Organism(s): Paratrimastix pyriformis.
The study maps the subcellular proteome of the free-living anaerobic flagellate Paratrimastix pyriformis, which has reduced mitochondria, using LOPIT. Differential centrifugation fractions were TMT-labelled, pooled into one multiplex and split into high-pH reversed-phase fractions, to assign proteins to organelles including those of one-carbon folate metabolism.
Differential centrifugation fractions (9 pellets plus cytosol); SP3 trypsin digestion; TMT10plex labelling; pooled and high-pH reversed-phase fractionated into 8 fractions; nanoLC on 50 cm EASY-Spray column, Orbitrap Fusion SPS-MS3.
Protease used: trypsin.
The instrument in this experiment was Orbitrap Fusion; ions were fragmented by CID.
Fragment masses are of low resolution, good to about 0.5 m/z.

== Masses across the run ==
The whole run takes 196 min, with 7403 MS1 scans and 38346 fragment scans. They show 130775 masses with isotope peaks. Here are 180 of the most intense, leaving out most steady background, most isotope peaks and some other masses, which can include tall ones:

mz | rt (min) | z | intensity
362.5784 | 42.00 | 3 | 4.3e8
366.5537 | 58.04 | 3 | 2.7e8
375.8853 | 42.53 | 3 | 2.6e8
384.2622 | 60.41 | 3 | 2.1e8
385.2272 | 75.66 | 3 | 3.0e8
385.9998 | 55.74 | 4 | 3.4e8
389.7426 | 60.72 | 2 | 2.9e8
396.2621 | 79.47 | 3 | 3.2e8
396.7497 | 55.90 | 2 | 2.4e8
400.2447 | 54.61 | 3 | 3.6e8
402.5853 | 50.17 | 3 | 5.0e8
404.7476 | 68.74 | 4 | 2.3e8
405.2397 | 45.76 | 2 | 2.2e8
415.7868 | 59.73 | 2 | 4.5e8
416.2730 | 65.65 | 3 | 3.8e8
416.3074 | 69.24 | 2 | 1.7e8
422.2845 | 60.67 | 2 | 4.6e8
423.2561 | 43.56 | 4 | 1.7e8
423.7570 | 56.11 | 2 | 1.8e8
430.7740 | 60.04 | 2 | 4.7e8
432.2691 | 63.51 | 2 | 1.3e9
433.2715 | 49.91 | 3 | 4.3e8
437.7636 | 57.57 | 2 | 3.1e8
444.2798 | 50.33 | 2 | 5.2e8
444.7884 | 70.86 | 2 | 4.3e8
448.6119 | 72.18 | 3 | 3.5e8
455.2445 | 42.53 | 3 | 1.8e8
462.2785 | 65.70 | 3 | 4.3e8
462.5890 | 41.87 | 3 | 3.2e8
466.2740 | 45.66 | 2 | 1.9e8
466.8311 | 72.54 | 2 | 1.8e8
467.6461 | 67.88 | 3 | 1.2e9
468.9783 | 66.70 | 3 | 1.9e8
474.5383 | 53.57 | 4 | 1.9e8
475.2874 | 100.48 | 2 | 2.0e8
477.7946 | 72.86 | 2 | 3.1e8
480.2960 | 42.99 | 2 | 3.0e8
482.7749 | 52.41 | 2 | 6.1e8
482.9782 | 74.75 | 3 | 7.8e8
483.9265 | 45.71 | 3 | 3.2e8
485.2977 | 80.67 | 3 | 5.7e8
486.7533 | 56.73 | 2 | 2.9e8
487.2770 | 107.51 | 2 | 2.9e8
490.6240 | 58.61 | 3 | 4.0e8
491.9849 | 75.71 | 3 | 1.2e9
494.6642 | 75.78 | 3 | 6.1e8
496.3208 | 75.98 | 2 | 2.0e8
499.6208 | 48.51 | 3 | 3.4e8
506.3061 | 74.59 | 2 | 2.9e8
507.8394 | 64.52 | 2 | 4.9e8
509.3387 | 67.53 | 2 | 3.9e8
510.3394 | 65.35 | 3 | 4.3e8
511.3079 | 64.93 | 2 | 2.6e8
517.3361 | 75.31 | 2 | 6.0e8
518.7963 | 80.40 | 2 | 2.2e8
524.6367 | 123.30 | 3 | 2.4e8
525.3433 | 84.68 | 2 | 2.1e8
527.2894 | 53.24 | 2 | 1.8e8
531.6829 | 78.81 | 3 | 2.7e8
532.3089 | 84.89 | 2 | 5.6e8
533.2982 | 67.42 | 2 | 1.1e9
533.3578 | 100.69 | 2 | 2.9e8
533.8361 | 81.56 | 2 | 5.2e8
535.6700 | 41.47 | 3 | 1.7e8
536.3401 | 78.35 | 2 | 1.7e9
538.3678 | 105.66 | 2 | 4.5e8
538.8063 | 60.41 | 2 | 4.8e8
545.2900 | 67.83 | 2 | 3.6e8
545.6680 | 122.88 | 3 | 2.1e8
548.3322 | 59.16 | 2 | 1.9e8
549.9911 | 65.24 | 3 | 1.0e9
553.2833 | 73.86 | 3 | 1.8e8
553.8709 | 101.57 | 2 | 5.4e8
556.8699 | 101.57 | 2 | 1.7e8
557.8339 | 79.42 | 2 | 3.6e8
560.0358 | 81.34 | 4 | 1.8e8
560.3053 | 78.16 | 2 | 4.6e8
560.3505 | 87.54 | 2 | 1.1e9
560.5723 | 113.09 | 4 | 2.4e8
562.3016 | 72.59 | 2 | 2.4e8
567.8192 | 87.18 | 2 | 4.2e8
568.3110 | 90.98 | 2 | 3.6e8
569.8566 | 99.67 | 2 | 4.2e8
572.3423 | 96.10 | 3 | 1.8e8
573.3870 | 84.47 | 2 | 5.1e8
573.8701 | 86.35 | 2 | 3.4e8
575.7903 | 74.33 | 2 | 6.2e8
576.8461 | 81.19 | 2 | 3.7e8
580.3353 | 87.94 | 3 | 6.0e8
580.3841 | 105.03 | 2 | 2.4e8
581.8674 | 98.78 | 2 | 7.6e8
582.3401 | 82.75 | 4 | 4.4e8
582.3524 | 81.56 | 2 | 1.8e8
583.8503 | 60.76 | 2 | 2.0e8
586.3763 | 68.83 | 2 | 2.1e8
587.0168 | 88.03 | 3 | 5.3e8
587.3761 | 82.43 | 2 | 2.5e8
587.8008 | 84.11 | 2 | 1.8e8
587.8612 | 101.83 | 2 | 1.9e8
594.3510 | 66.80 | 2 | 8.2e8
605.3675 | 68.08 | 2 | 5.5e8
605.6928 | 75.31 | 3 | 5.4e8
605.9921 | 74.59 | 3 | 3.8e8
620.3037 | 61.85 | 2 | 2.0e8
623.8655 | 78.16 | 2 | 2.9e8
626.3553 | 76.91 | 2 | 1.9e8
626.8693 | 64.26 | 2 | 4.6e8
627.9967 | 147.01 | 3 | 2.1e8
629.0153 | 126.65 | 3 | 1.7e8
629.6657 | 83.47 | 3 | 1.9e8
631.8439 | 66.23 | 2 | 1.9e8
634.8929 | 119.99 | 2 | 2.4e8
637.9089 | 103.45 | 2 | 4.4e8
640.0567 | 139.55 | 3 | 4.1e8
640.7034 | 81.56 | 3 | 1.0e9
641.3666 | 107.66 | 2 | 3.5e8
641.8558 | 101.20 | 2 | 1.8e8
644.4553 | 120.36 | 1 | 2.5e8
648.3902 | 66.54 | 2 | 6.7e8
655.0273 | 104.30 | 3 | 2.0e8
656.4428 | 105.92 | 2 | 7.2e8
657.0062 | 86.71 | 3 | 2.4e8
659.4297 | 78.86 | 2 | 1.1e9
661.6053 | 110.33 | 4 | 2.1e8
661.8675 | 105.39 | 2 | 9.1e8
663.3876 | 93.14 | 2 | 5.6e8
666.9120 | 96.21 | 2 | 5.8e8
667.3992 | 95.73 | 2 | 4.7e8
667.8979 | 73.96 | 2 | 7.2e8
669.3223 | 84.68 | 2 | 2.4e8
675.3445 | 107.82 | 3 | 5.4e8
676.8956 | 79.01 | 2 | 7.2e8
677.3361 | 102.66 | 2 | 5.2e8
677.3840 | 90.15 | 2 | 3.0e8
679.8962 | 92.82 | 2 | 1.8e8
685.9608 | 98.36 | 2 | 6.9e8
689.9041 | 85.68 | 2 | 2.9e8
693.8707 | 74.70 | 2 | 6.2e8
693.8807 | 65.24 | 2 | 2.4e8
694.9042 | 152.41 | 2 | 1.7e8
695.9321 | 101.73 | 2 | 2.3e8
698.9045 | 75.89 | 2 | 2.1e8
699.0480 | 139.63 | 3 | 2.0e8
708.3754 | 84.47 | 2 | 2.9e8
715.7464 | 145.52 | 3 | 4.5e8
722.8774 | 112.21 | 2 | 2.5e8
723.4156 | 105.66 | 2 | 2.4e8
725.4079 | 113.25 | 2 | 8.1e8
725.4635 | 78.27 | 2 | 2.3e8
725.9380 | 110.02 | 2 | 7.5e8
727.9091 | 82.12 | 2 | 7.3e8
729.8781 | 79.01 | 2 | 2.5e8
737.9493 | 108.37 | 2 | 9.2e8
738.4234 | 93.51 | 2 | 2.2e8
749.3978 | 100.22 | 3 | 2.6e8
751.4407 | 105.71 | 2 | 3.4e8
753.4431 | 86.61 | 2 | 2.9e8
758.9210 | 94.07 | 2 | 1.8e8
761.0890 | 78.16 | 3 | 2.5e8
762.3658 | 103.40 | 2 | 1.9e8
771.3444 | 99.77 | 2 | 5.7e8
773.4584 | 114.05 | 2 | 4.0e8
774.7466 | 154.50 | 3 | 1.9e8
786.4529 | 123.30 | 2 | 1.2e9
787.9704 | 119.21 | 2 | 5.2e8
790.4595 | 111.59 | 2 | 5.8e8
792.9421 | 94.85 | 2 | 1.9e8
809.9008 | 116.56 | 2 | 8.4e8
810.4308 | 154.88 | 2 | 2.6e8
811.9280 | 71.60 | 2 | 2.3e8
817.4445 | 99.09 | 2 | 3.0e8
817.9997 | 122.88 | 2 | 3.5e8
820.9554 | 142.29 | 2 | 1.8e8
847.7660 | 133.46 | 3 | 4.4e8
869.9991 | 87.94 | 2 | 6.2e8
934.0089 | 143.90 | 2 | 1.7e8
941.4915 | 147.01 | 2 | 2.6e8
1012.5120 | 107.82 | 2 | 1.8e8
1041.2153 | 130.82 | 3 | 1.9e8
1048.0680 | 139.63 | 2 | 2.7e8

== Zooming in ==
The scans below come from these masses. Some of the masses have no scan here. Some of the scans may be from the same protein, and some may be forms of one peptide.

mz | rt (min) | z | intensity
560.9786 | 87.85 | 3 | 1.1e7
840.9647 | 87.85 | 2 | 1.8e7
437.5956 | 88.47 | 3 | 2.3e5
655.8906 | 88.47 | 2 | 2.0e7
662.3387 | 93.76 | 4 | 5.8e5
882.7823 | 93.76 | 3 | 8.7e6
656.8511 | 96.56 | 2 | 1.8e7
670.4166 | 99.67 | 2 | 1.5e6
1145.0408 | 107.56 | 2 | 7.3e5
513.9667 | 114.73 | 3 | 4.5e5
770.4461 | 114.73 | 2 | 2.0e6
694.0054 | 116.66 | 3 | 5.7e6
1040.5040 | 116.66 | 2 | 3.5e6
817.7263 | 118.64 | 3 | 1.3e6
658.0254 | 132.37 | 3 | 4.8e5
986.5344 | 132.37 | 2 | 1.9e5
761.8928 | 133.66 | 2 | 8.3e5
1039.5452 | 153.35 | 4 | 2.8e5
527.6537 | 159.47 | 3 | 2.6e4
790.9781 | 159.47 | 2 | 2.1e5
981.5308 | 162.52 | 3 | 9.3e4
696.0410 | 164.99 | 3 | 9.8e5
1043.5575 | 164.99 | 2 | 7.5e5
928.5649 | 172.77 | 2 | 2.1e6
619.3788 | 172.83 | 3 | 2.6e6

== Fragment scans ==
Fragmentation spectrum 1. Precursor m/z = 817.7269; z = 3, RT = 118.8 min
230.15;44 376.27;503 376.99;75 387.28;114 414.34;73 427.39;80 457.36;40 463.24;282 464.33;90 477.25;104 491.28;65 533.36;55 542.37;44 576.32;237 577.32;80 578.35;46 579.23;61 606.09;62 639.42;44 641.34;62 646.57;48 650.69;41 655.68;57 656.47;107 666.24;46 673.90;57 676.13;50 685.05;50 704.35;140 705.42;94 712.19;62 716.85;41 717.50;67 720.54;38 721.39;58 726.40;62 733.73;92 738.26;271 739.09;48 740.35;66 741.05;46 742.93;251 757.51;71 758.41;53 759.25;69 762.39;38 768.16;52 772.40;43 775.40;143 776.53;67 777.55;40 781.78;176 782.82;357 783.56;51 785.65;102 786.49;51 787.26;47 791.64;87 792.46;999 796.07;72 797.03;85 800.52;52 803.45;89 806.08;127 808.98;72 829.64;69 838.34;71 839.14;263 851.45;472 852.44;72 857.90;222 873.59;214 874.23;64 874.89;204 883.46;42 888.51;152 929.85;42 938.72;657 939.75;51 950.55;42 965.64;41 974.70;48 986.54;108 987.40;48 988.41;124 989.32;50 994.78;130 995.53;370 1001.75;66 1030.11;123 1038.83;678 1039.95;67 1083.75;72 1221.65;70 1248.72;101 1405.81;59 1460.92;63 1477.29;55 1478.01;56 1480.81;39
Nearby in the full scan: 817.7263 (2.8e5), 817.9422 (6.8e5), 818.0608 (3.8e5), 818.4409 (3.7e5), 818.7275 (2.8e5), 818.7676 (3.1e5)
Assignment: none found

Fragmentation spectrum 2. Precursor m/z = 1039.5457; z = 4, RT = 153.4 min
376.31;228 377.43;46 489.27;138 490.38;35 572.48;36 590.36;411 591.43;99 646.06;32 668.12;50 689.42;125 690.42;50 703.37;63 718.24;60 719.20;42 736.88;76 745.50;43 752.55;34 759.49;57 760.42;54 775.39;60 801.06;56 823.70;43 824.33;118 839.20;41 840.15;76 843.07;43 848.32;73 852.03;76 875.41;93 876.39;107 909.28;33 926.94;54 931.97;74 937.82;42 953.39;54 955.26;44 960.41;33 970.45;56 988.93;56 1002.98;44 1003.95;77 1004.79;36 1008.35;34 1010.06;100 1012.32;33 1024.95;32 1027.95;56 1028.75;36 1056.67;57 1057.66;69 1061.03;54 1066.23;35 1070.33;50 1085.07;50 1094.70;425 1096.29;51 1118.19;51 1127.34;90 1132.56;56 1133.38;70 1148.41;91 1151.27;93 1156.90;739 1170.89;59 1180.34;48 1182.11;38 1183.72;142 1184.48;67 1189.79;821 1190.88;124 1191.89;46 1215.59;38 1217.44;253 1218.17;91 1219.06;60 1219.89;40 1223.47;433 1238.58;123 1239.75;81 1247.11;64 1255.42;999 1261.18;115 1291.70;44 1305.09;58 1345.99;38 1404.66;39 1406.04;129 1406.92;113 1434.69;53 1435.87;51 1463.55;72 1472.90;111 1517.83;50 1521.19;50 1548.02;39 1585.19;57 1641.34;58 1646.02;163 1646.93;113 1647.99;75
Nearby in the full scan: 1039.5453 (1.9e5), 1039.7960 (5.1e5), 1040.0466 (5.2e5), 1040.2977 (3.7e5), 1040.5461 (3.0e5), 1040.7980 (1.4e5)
Assignment: (tmt)-GC(cam)SNTVC(cam)DDPVLVQSYLDSLK(tmt)NDQLDAVTLK(tmt) (confident)
Protein: Peptidase M10 metallopeptidase domain-containing protein (PAPYR_5, A0ABQ8UW57)
What each peak is: 1255.42 y18++, 590.36 y3+, 376.31 y1+, 489.27 y2+, 1406.04 b21++, 689.42 y4+, 1238.58 b9+, 1010.06 y14++, 591.43 y3+ iso1, 875.41 y6+, 1218.17 b20-H2O++, 1127.34 b18++, 1239.75 b9+ iso1, 848.32 b6+, 1434.69 b11+, 1435.87 b11+ iso1, 690.42 y4+ iso1, 377.43 y1+ iso1, 1066.23 y15++, 490.38 y2+ iso1, 1008.35 b7+

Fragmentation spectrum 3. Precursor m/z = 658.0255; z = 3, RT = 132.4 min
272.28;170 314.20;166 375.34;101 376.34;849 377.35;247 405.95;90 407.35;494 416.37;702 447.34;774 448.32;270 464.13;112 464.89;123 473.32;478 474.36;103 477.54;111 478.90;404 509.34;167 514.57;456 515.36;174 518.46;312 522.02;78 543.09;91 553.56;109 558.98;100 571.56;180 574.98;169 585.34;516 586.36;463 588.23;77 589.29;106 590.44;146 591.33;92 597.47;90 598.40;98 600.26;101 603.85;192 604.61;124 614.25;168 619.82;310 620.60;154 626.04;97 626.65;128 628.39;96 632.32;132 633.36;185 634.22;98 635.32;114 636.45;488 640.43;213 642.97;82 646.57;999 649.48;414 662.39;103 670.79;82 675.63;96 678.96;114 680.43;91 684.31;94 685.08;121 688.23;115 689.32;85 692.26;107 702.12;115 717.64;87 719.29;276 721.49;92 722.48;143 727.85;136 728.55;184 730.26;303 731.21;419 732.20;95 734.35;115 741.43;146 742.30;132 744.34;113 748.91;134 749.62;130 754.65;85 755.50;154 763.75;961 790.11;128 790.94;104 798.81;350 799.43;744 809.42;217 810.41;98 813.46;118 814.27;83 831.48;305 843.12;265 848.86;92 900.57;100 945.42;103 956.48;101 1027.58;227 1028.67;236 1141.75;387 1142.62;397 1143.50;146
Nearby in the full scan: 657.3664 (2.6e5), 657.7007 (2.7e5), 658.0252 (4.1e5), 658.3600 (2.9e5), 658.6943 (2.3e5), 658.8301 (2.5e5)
Assignment: (tmt)-FGFVEFANPTDAAK(tmt) (confident)
Protein: Polyadenylate-binding protein (PAPYR_1702, A0ABQ8US90)
What each peak is: 763.75 b12++, 376.34 y1+, 447.34 y2+, 416.37 y6++ or b2-H2O+, 473.32 y7++, 514.57 b7++, 1141.75 b8+, 798.81 y13++ or b13++, 518.46 y3+, 619.82 b9++, 831.48 y6+, 448.32 y2+ iso1, 1027.58 b7+, 809.42 b5+, 633.36 y4+, 571.56 b8++, 662.39 b4-H2O+, 956.48 b6+, 634.22 y4+ iso1, 810.41 b5+ iso1, 680.43 b4+

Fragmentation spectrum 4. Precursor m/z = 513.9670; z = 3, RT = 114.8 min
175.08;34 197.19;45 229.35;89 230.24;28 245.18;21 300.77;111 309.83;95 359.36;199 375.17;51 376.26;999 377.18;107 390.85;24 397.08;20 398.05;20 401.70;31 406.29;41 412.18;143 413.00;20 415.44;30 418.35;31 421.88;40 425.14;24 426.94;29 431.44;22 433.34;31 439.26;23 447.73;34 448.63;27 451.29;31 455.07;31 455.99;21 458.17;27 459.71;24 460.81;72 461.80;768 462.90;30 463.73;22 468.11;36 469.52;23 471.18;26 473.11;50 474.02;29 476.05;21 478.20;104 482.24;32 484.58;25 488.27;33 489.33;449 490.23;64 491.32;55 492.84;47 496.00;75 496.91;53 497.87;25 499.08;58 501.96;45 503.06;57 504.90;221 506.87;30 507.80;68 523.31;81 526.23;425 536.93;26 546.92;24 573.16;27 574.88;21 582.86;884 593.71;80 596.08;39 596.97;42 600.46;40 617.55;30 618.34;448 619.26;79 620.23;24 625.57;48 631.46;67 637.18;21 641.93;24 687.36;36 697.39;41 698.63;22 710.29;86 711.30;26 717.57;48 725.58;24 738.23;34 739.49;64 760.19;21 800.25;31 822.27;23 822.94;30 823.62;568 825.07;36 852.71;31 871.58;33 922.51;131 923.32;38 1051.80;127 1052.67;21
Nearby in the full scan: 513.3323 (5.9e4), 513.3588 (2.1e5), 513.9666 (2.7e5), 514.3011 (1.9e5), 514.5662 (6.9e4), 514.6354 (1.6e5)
Assignment: (tmt)-EMYGLVEIK(tmt) (confident)
Protein: Small nuclear ribonucleoprotein component (PAPYR_3939, A0ABQ8UKZ9)
What each peak is: 376.26 y1+, 582.86 b8++, 461.80 b6++, 823.62 b5+, 489.33 y2+, 618.34 y3+, 526.23 b7++ or y7++, 359.36 y4++ or b1+, 412.18 b5++, 922.51 b6+, 377.18 y1+ iso1, 309.83 y3++, 710.29 b4+, 619.26 y3+ iso1, 717.57 y4+, 923.32 b6+ iso1, 711.30 b4+ iso1

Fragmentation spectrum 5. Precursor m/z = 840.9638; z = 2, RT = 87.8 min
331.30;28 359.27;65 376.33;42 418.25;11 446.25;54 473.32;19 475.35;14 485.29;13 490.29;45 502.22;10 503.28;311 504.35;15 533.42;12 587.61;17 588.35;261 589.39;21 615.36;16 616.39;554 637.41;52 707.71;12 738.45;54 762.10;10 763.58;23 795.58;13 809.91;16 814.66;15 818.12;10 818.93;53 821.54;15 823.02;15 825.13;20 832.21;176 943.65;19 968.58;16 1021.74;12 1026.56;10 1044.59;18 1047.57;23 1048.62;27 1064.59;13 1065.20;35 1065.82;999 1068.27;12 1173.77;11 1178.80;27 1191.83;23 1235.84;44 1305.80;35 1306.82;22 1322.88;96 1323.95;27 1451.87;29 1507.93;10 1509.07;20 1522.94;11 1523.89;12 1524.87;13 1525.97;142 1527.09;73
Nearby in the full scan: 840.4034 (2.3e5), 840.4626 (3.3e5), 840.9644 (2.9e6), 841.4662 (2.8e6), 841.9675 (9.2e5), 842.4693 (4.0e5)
Assignment: (tmt)-ESGIPETTFNK(tmt) (confident)
Protein: Small nuclear ribonucleoprotein component (PAPYR_3939, A0ABQ8UKZ9)
What each peak is: 1065.82 y7+, 616.39 b4+, 503.28 b3+, 588.35 a4+, 832.21 parent-H2O++, 1322.88 y10+, 738.45 y4+, 446.25 b2+, 637.41 y3+, 490.29 y2+, 1235.84 y9+, 376.33 y1+, 331.30 a1+, 1178.80 y8+, 1048.62 y7-NH3+, 1323.95 y10+ iso1, 1191.83 b9+, 1047.57 y7-H2O+, 504.35 b3+ iso1

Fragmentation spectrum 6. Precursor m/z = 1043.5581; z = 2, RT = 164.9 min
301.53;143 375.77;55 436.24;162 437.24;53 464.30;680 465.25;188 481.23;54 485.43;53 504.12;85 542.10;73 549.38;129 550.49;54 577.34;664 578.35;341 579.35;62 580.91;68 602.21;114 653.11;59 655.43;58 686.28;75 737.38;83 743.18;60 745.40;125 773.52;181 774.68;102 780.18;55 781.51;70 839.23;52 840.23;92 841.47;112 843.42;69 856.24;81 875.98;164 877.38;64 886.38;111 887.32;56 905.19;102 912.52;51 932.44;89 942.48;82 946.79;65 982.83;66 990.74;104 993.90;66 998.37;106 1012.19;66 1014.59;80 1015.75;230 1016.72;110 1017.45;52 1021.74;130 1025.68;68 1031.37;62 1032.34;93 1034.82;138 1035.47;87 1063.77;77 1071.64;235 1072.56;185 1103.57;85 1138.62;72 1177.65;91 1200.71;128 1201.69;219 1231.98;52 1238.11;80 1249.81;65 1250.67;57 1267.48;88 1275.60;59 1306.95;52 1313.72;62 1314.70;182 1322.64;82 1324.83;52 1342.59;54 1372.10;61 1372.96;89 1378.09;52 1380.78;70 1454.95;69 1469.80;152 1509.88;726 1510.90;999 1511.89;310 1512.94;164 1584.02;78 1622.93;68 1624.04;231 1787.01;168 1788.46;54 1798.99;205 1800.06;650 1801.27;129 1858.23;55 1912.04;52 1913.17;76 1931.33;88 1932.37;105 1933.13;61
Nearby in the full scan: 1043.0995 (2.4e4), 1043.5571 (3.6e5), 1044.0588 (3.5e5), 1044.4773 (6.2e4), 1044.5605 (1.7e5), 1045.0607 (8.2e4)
Assignment: (tmt)-AYLPVLESFGFETDLR (confident)
Protein: Small nuclear ribonucleoprotein component (PAPYR_3939, A0ABQ8UKZ9)
What each peak is: 1509.88 y13+, 464.30 b2+, 577.34 b3+, 1071.64 y9+, 1015.75 b7+, 1798.99 b14+, 465.25 b2+ iso1, 1072.56 y9+ iso1, 773.52 b5+, 436.24 a2+, 301.53 b1+, 1034.82 parent-H2O++, 549.38 a3+, 1200.71 y10+, 1016.72 b7+ iso1, 774.68 b5+ iso1, 1035.47 parent-NH3++, 504.12 y4+, 1913.17 b15+ iso1, 1622.93 y14+, 1249.81 b9+, 1313.72 y11+, 1250.67 b9+ iso1, 1912.04 b15+, 1231.98 b9-H2O+, 1306.95 b10+

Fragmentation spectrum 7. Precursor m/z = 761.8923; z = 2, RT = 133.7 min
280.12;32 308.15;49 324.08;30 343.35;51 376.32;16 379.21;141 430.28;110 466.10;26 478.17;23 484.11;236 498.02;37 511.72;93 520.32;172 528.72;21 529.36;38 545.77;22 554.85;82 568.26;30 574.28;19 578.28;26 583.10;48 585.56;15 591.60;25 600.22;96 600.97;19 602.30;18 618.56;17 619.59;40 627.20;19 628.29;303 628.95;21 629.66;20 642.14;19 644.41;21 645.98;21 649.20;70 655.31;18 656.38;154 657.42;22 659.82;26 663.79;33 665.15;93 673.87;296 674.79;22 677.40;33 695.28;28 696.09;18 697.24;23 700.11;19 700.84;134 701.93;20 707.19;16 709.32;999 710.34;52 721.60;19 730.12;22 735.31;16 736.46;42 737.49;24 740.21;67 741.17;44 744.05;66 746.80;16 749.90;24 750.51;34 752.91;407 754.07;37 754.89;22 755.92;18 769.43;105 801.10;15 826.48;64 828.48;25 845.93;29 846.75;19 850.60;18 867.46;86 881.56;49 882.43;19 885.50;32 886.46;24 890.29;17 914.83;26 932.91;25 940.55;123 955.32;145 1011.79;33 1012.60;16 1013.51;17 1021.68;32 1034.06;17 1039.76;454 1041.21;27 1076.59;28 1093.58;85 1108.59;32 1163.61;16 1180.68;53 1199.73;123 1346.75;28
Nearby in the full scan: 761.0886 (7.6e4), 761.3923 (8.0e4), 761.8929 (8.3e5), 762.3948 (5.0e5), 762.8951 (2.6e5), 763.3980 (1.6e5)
Assignment: (tmt)-LSPELGNVC(cam)FAS (confident)
Protein: Small nuclear ribonucleoprotein component (PAPYR_3939, A0ABQ8UKZ9)
What each peak is: 1039.76 b8+, 752.91 parent-H2O++, 484.11 y4+, 656.38 b4+, 1199.73 b9+, 940.55 b7+, 430.28 b2+, 769.43 b5+, 867.46 y8+, 1093.58 y10+, 826.48 b6+, 1180.68 y11+, 343.35 b1+, 1021.68 b8-H2O+, 324.08 y3+, 1346.75 b10+, 466.10 y4-H2O+, 697.24 y6+, 657.42 b4+ iso1

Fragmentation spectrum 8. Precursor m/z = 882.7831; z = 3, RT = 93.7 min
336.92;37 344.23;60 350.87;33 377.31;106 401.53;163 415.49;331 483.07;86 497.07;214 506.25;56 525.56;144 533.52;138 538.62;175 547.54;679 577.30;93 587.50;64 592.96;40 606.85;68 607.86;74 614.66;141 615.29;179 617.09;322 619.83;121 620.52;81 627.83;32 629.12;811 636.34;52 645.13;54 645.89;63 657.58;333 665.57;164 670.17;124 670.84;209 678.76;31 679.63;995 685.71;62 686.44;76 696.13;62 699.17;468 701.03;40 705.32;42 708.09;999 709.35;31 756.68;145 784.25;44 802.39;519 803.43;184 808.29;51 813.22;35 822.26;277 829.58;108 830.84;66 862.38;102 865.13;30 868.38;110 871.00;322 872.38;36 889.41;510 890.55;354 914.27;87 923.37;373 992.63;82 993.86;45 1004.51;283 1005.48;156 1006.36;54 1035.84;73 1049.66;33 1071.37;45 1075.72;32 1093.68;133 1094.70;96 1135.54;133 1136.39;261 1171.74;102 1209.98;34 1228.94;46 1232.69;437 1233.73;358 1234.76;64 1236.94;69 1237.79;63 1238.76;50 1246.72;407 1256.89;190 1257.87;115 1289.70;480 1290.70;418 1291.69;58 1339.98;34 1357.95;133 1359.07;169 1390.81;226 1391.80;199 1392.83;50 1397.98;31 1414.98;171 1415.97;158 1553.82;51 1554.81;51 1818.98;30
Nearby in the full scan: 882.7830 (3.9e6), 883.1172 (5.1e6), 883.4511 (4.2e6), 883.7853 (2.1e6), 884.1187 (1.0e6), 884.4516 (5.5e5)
Assignment: (tmt)-K(tmt)LEYTYTGPMDSPQAEAMR (confident)
Protein: Small nuclear ribonucleoprotein component (PAPYR_3939, A0ABQ8UKZ9)
What each peak is: 708.09 b8++, 679.63 b7++, 629.12 b6++, 547.54 b5++, 802.39 y7+, 889.41 y8+, 1289.70 y12+, 1232.69 y11+, 1290.70 y12+ iso1, 923.37 b12++, 1233.73 y11+ iso1, 890.55 y8+ iso1, 415.49 b3++, 617.09 y11++, 1004.51 y9+, 822.26 b10++, 1390.81 y13+, 497.07 b4++, 1391.80 y13+ iso1, 1256.89 b6+, 803.43 y7+ iso1, 1414.98 b8+, 1415.97 b8+ iso1, 1005.48 y9+ iso1, 756.68 b9++, 1135.54 y10+, 1357.95 b7+, 1093.68 b5+, 1257.87 b6+ iso1, 829.58 b3+, 377.31 y3+, 1094.70 b5+ iso1, 577.30 y5+, 914.27 b12-H2O++, 992.63 b4+, 607.86 y11-H2O++, 1035.84 b14++, 1236.94 b18++, 587.50 b1+, 696.13 y13++, 506.25 y4+, 636.34 y12-H2O++, 1553.82 y14+, 1554.81 y14+ iso1, 1071.37 b15++, 705.32 y6+, 813.22 b10-H2O++, 1339.98 b7-H2O+, 350.87 b2++, 1075.72 b5-H2O+, 1397.98 b8-NH3+

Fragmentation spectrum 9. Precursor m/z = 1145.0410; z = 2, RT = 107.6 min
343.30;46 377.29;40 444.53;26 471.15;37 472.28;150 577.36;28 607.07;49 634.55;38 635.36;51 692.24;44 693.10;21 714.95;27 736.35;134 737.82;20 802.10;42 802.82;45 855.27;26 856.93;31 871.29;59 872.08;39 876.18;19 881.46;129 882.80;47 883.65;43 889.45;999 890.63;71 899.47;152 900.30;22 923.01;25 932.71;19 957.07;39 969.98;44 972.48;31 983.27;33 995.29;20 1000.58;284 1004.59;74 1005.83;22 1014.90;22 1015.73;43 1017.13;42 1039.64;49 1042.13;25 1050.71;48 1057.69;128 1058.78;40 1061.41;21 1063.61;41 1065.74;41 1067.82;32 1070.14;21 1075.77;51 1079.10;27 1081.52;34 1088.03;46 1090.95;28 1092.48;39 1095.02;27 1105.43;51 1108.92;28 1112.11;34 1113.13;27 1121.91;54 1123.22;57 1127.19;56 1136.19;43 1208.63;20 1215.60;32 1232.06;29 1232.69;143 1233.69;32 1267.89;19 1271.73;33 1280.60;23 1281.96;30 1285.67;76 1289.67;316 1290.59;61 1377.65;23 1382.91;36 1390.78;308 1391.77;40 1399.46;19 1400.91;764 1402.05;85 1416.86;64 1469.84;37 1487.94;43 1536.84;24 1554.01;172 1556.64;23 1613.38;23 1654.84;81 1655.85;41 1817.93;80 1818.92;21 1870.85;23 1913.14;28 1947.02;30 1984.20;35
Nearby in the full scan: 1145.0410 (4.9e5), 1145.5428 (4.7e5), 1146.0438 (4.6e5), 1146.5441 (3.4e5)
Against scan 8, the neutral mass is about 357.26 Da lighter. Shared peaks include that scan's y3+, y5+, y8+, y9+, y11+, y12+, y13+ and y14+. Shifted by that mass: that scan's b3+ to 472.28 (b2+ here), b4+ to 635.36 (b3+ here), b5+ to 736.35 (b4+ here), b6+ to 899.47 (b5+ here), b7+ to 1000.58 (b6+ here).
Assignment: (tmt)-LEYTYTGPMDSPQAEAMR (confident)
Protein: Small nuclear ribonucleoprotein component (PAPYR_3939, A0ABQ8UKZ9)
What each peak is: 889.45 y8+, 1400.91 b10+, 1289.67 y12+, 1390.78 y13+, 1000.58 b6+, 1554.01 y14+, 899.47 b5+, 472.28 b2+, 1232.69 y11+, 736.35 b4+, 881.46 b5-H2O+, 1057.69 b7+, 1402.05 b10+ iso1, 1654.84 y15+, 1817.93 y16+, 1285.67 b9+, 1004.59 y9+, 890.63 y8+ iso1, 1290.59 y12+ iso1, 635.36 b3+, 1039.64 b7-H2O+, 343.30 b1+, 1487.94 b11+, 1655.85 y15+ iso1, 1058.78 b7+ iso1, 1391.77 y13+ iso1, 377.29 y3+, 1469.84 b11-H2O+, 1382.91 b10-H2O+, 1984.20 b16+, 1271.73 y12-H2O+, 1233.69 y11+ iso1, 1215.60 y11-NH3+, 1947.02 y17+, 1913.14 b15+, 577.36 y5+, 444.53 a2+, 1536.84 y14-NH3+, 900.30 b5+ iso1, 1818.92 y16+ iso1, 1267.89 b9-H2O+

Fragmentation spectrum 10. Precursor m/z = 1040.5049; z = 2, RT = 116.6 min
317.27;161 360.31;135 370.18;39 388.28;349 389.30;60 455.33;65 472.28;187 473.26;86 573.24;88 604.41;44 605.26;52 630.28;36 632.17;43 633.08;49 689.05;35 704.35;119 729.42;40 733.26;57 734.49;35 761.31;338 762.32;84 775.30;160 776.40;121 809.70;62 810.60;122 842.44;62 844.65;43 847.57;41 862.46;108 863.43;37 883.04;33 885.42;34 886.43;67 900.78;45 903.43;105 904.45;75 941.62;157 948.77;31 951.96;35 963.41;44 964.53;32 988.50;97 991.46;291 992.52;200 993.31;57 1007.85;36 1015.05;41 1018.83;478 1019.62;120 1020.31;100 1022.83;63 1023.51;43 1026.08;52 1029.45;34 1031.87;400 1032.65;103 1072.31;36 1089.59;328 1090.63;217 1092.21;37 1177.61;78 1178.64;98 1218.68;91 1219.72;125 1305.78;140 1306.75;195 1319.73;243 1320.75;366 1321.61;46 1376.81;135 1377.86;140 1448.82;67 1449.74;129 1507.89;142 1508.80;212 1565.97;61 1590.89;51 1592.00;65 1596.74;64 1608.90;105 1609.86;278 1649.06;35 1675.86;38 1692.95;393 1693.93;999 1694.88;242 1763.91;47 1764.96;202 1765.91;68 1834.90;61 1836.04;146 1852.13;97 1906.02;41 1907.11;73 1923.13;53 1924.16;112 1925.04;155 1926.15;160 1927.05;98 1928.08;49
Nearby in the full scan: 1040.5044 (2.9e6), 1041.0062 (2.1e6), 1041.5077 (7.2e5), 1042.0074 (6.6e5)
Assignment: (tmt)-SAPFETEWQAMTPEAR (confident)
Protein: Obg-like ATPase 1 (PAPYR_10130, A0ABQ8U9G6)
What each peak is: 1031.87 parent-H2O++, 1692.95 y14+, 388.28 b2+, 761.31 b5+, 1089.59 y9+, 991.46 b7+, 1319.73 y11+, 1090.63 y9+ iso1, 992.52 b7+ iso1, 472.28 y4+, 317.27 b1+, 775.30 y7+, 1507.89 b11+, 1377.86 b10+ iso1, 1305.78 b9+, 1376.81 b10+, 360.31 a2+, 704.35 y6+, 862.46 b6+, 903.43 y8+, 1608.90 b12+, 1218.68 y10+, 573.24 y5+, 762.32 b5+ iso1, 1177.61 b8+, 904.45 y8+ iso1, 1448.82 y12+, 886.43 y8-NH3+, 455.33 y4-NH3+, 1834.90 b14+, 389.30 b2+ iso1, 1590.89 b12-H2O+, 1763.91 y15+, 963.41 a7+, 604.41 a4+, 844.65 b6-H2O+, 1906.02 b15+, 370.18 b2-H2O+, 1675.86 y14-NH3+, 863.43 b6+ iso1, 885.42 y8-H2O+

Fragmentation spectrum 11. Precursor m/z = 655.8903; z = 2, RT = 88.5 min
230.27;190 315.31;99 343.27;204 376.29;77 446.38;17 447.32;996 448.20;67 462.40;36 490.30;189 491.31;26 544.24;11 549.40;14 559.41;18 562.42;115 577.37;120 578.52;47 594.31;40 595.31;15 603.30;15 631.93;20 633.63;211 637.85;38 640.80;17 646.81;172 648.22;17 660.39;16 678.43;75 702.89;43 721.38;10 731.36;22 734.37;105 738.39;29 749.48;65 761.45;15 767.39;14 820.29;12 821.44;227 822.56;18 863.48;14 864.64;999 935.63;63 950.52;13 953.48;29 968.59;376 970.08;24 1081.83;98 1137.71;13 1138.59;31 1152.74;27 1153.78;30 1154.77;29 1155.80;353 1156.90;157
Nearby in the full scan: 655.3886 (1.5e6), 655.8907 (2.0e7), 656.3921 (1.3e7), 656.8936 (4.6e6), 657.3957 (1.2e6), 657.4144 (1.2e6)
Assignment: (tmt)-LFSTADAK(tmt) (confident)
Protein: Small nuclear ribonucleoprotein component (PAPYR_3939, A0ABQ8UKZ9)
What each peak is: 864.64 b6+, 447.32 y2+, 968.59 y7+, 821.44 y6+, 343.27 b1+, 490.30 b2+, 646.81 parent-H2O++, 577.37 b3+, 562.42 y3+, 734.37 y5+, 315.31 a1+, 376.29 y1+, 678.43 b4+, 448.20 y2+ iso1, 749.48 b5+, 935.63 b7+, 578.52 b3+ iso1, 462.40 a2+, 491.31 b2+ iso1, 731.36 b5-H2O+, 822.56 y6+ iso1, 559.41 b3-H2O+, 660.39 b4-H2O+, 549.40 a3+

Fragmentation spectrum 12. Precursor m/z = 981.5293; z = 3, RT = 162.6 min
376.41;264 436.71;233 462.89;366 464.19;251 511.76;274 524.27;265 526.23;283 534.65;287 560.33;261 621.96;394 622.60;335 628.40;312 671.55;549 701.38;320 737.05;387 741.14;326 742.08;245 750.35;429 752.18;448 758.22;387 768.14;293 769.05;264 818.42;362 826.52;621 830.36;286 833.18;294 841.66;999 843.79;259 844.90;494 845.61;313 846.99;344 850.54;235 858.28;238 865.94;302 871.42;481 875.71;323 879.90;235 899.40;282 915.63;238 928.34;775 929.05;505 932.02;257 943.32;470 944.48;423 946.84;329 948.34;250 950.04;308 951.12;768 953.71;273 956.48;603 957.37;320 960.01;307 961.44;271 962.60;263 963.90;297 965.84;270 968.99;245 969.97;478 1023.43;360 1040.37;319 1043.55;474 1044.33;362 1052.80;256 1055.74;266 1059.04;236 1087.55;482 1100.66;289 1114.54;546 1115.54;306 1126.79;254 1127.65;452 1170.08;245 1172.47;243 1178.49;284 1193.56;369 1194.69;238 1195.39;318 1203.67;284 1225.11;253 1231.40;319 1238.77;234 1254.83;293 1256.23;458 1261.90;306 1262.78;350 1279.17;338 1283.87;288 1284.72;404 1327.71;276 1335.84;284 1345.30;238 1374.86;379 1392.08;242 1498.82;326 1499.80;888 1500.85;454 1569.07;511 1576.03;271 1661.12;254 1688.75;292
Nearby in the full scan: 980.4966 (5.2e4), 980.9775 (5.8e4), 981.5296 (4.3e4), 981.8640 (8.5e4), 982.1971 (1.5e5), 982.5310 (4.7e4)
Assignment: (tmt)-GAASGQGLGN(deam)AFLSNIQAVDGIFHLVR (confident)
Protein: Obg-like ATPase 1 (PAPYR_10130, A0ABQ8U9G6)
What each peak is: 841.66 y15++ or y7+, 928.34 b9+, 956.48 y8+, 671.55 y5+, 1114.54 b11+, 844.90 b16++, 871.42 b8+, 1043.55 b10+, 1374.86 b13+, 957.37 y8+ iso1, 701.38 b6+, 1115.54 b11+ iso1, 1254.83 y11+, 1688.75 b16+, 1055.74 y9+, 524.27 y4+, 1126.79 y10+

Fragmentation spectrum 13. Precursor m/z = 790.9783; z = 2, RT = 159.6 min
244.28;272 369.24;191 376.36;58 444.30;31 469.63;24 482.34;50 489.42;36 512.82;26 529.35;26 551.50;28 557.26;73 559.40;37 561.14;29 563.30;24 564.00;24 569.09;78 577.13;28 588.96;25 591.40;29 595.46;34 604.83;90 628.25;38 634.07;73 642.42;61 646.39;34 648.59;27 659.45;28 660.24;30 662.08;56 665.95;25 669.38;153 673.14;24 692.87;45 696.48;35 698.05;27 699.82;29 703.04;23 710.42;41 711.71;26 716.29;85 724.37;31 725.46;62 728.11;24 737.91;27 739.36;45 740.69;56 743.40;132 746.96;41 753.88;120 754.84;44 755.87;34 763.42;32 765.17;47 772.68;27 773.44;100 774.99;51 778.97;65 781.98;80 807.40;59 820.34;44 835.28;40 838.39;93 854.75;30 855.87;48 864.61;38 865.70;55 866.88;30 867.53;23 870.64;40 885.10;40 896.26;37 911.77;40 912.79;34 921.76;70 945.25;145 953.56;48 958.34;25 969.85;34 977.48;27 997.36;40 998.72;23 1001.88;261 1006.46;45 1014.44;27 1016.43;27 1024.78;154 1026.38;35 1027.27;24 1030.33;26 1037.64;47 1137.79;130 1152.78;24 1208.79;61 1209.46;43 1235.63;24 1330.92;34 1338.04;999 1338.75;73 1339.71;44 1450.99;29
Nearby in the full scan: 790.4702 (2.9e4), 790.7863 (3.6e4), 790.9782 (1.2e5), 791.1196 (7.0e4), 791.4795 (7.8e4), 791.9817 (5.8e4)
Assignment: (tmt)-SIVLTPLAIAEPQ (confident)
Protein: Small nuclear ribonucleoprotein component (PAPYR_3939, A0ABQ8UKZ9)
What each peak is: 1338.04 b11+, 244.28 y2+, 1024.78 b8+, 743.40 b5+, 1137.79 b9+, 838.39 y8+, 781.98 parent-H2O++, 557.26 y5+, 725.46 b5-H2O+, 1208.79 b10+, 642.42 b4+, 953.56 b7+, 628.25 y6+, 724.37 y7-NH3+, 444.30 y4+, 529.35 b3+

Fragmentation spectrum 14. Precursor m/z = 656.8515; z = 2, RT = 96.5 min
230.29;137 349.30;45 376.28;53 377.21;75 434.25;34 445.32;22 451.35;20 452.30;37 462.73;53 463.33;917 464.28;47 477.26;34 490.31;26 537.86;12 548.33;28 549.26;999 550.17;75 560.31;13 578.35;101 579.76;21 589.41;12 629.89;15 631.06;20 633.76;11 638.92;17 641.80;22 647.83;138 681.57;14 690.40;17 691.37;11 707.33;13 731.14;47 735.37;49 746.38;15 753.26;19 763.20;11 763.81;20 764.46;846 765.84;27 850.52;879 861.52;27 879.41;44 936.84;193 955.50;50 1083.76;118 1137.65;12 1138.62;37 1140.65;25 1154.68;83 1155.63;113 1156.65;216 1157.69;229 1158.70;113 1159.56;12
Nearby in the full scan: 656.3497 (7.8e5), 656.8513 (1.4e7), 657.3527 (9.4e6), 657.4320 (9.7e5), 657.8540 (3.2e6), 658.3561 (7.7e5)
Assignment: (tmt)-FGDWDSK(tmt) (confident)
Protein: Obg-like ATPase 1 (PAPYR_10130, A0ABQ8U9G6)
What each peak is: 549.26 b3+, 463.33 y2+, 850.52 b5+, 764.46 y4+, 647.83 parent-H2O++, 578.35 y3+, 550.17 b3+ iso1, 377.21 b1+, 376.28 y1+, 735.37 b4+, 464.28 y2+ iso1, 349.30 a1+, 879.41 y5+, 434.25 b2+, 861.52 y5-H2O+, 445.32 y2-H2O+

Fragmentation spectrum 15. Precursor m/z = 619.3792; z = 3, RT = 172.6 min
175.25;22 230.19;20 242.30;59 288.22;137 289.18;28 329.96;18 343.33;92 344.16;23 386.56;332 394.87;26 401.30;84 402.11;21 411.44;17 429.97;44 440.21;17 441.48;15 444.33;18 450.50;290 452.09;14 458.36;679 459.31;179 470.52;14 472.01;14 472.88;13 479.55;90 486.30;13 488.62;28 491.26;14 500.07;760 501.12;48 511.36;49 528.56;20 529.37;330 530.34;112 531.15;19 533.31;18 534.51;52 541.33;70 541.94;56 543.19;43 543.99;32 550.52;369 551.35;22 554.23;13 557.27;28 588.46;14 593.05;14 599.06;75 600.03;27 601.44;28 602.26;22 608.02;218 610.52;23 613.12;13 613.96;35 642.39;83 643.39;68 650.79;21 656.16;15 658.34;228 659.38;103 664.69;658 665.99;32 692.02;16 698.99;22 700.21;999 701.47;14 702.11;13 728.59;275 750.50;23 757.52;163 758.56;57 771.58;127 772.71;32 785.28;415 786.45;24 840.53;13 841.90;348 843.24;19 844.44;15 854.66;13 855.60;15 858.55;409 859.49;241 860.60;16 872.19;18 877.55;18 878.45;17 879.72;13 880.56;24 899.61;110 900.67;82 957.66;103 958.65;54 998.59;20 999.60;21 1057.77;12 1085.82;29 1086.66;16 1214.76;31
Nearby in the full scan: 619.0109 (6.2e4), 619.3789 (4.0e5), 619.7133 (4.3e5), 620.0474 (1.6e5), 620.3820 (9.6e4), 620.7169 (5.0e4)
Assignment: (tmt)-IPAFLQVTDIAGLIR (confident)
Protein: Obg-like ATPase 1 (PAPYR_10130, A0ABQ8U9G6)
What each peak is: 700.21 b11++, 500.07 b7++, 458.36 y4+, 664.69 b10++, 785.28 b13++, 858.55 y8+, 550.52 b8++, 841.90 b14++, 386.56 b5++, 529.37 y5+, 450.50 b6++, 728.59 b12++, 859.49 y8+ iso1, 658.34 b4+, 608.02 b9++, 459.31 y4+ iso1, 757.52 y7+ or y14++, 288.22 y2+, 771.58 b5+, 530.34 y5+ iso1, 899.61 b6+, 957.66 y9+, 659.38 b4+ iso1, 343.33 b1+, 479.55 y9++, 401.30 y3+, 642.39 y6+, 599.06 b9-H2O++, 958.65 y9+ iso1, 429.97 y8++, 772.71 b5+ iso1, 1214.76 b9+, 1085.82 y10+, 175.25 y1+, 402.11 y3+ iso1, 998.59 b7+, 1086.66 y10+ iso1

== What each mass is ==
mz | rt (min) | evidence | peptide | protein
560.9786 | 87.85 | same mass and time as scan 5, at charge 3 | (tmt)-ESGIPETTFNK(tmt) | Small nuclear ribonucleoprotein component (A0ABQ8UKZ9)
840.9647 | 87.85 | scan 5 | (tmt)-ESGIPETTFNK(tmt) | Small nuclear ribonucleoprotein component (A0ABQ8UKZ9)
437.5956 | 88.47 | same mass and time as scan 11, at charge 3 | (tmt)-LFSTADAK(tmt) | Small nuclear ribonucleoprotein component (A0ABQ8UKZ9)
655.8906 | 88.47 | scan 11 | (tmt)-LFSTADAK(tmt) | Small nuclear ribonucleoprotein component (A0ABQ8UKZ9)
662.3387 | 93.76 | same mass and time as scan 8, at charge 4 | (tmt)-K(tmt)LEYTYTGPMDSPQAEAMR | Small nuclear ribonucleoprotein component (A0ABQ8UKZ9)
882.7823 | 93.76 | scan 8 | (tmt)-K(tmt)LEYTYTGPMDSPQAEAMR | Small nuclear ribonucleoprotein component (A0ABQ8UKZ9)
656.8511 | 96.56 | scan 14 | (tmt)-FGDWDSK(tmt) | Obg-like ATPase 1 (A0ABQ8U9G6)
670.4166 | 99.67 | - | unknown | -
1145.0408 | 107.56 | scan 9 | (tmt)-LEYTYTGPMDSPQAEAMR | Small nuclear ribonucleoprotein component (A0ABQ8UKZ9)
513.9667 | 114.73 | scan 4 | (tmt)-EMYGLVEIK(tmt) | Small nuclear ribonucleoprotein component (A0ABQ8UKZ9)
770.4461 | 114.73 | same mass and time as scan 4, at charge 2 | (tmt)-EMYGLVEIK(tmt) | Small nuclear ribonucleoprotein component (A0ABQ8UKZ9)
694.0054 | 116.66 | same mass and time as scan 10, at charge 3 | (tmt)-SAPFETEWQAMTPEAR | Obg-like ATPase 1 (A0ABQ8U9G6)
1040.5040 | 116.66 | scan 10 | (tmt)-SAPFETEWQAMTPEAR | Obg-like ATPase 1 (A0ABQ8U9G6)
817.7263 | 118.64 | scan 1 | unknown | -
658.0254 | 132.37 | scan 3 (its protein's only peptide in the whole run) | (tmt)-FGFVEFANPTDAAK(tmt) | Polyadenylate-binding protein (A0ABQ8US90) (rests on one peptide)
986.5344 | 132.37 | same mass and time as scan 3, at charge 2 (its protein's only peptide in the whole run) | (tmt)-FGFVEFANPTDAAK(tmt) | Polyadenylate-binding protein (A0ABQ8US90) (rests on one peptide)
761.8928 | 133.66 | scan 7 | (tmt)-LSPELGNVC(cam)FAS | Small nuclear ribonucleoprotein component (A0ABQ8UKZ9)
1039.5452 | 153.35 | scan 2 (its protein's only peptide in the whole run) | (tmt)-GC(cam)SNTVC(cam)DDPVLVQSYLDSLK(tmt)NDQLDAVTLK(tmt) | Peptidase M10 metallopeptidase domain-containing protein (A0ABQ8UW57) (rests on one peptide)
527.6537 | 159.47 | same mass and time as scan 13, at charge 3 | (tmt)-SIVLTPLAIAEPQ | Small nuclear ribonucleoprotein component (A0ABQ8UKZ9)
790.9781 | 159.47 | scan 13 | (tmt)-SIVLTPLAIAEPQ | Small nuclear ribonucleoprotein component (A0ABQ8UKZ9)
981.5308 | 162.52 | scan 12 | (tmt)-GAASGQGLGN(deam)AFLSNIQAVDGIFHLVR | Obg-like ATPase 1 (A0ABQ8U9G6)
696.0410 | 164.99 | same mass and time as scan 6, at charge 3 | (tmt)-AYLPVLESFGFETDLR | Small nuclear ribonucleoprotein component (A0ABQ8UKZ9)
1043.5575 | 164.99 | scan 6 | (tmt)-AYLPVLESFGFETDLR | Small nuclear ribonucleoprotein component (A0ABQ8UKZ9)
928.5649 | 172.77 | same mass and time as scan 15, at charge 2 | (tmt)-IPAFLQVTDIAGLIR | Obg-like ATPase 1 (A0ABQ8U9G6)
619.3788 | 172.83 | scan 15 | (tmt)-IPAFLQVTDIAGLIR | Obg-like ATPase 1 (A0ABQ8U9G6)

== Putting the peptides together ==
- Scans 4, 5, 6, 7, 8, 9, 11 and 13: 8 peptides of Small nuclear ribonucleoprotein component (PAPYR_3939, A0ABQ8UKZ9). These scans cover residues 135-145, 323-334, 492-510, 525-532, 693-701, 896-911 and 938-950 of its 995 residues.
- Scans 10, 12, 14 and 15: 4 peptides of Obg-like ATPase 1 (PAPYR_10130, A0ABQ8U9G6). These scans cover residues 102-143, 219-225 and 280-295 of its 413 residues.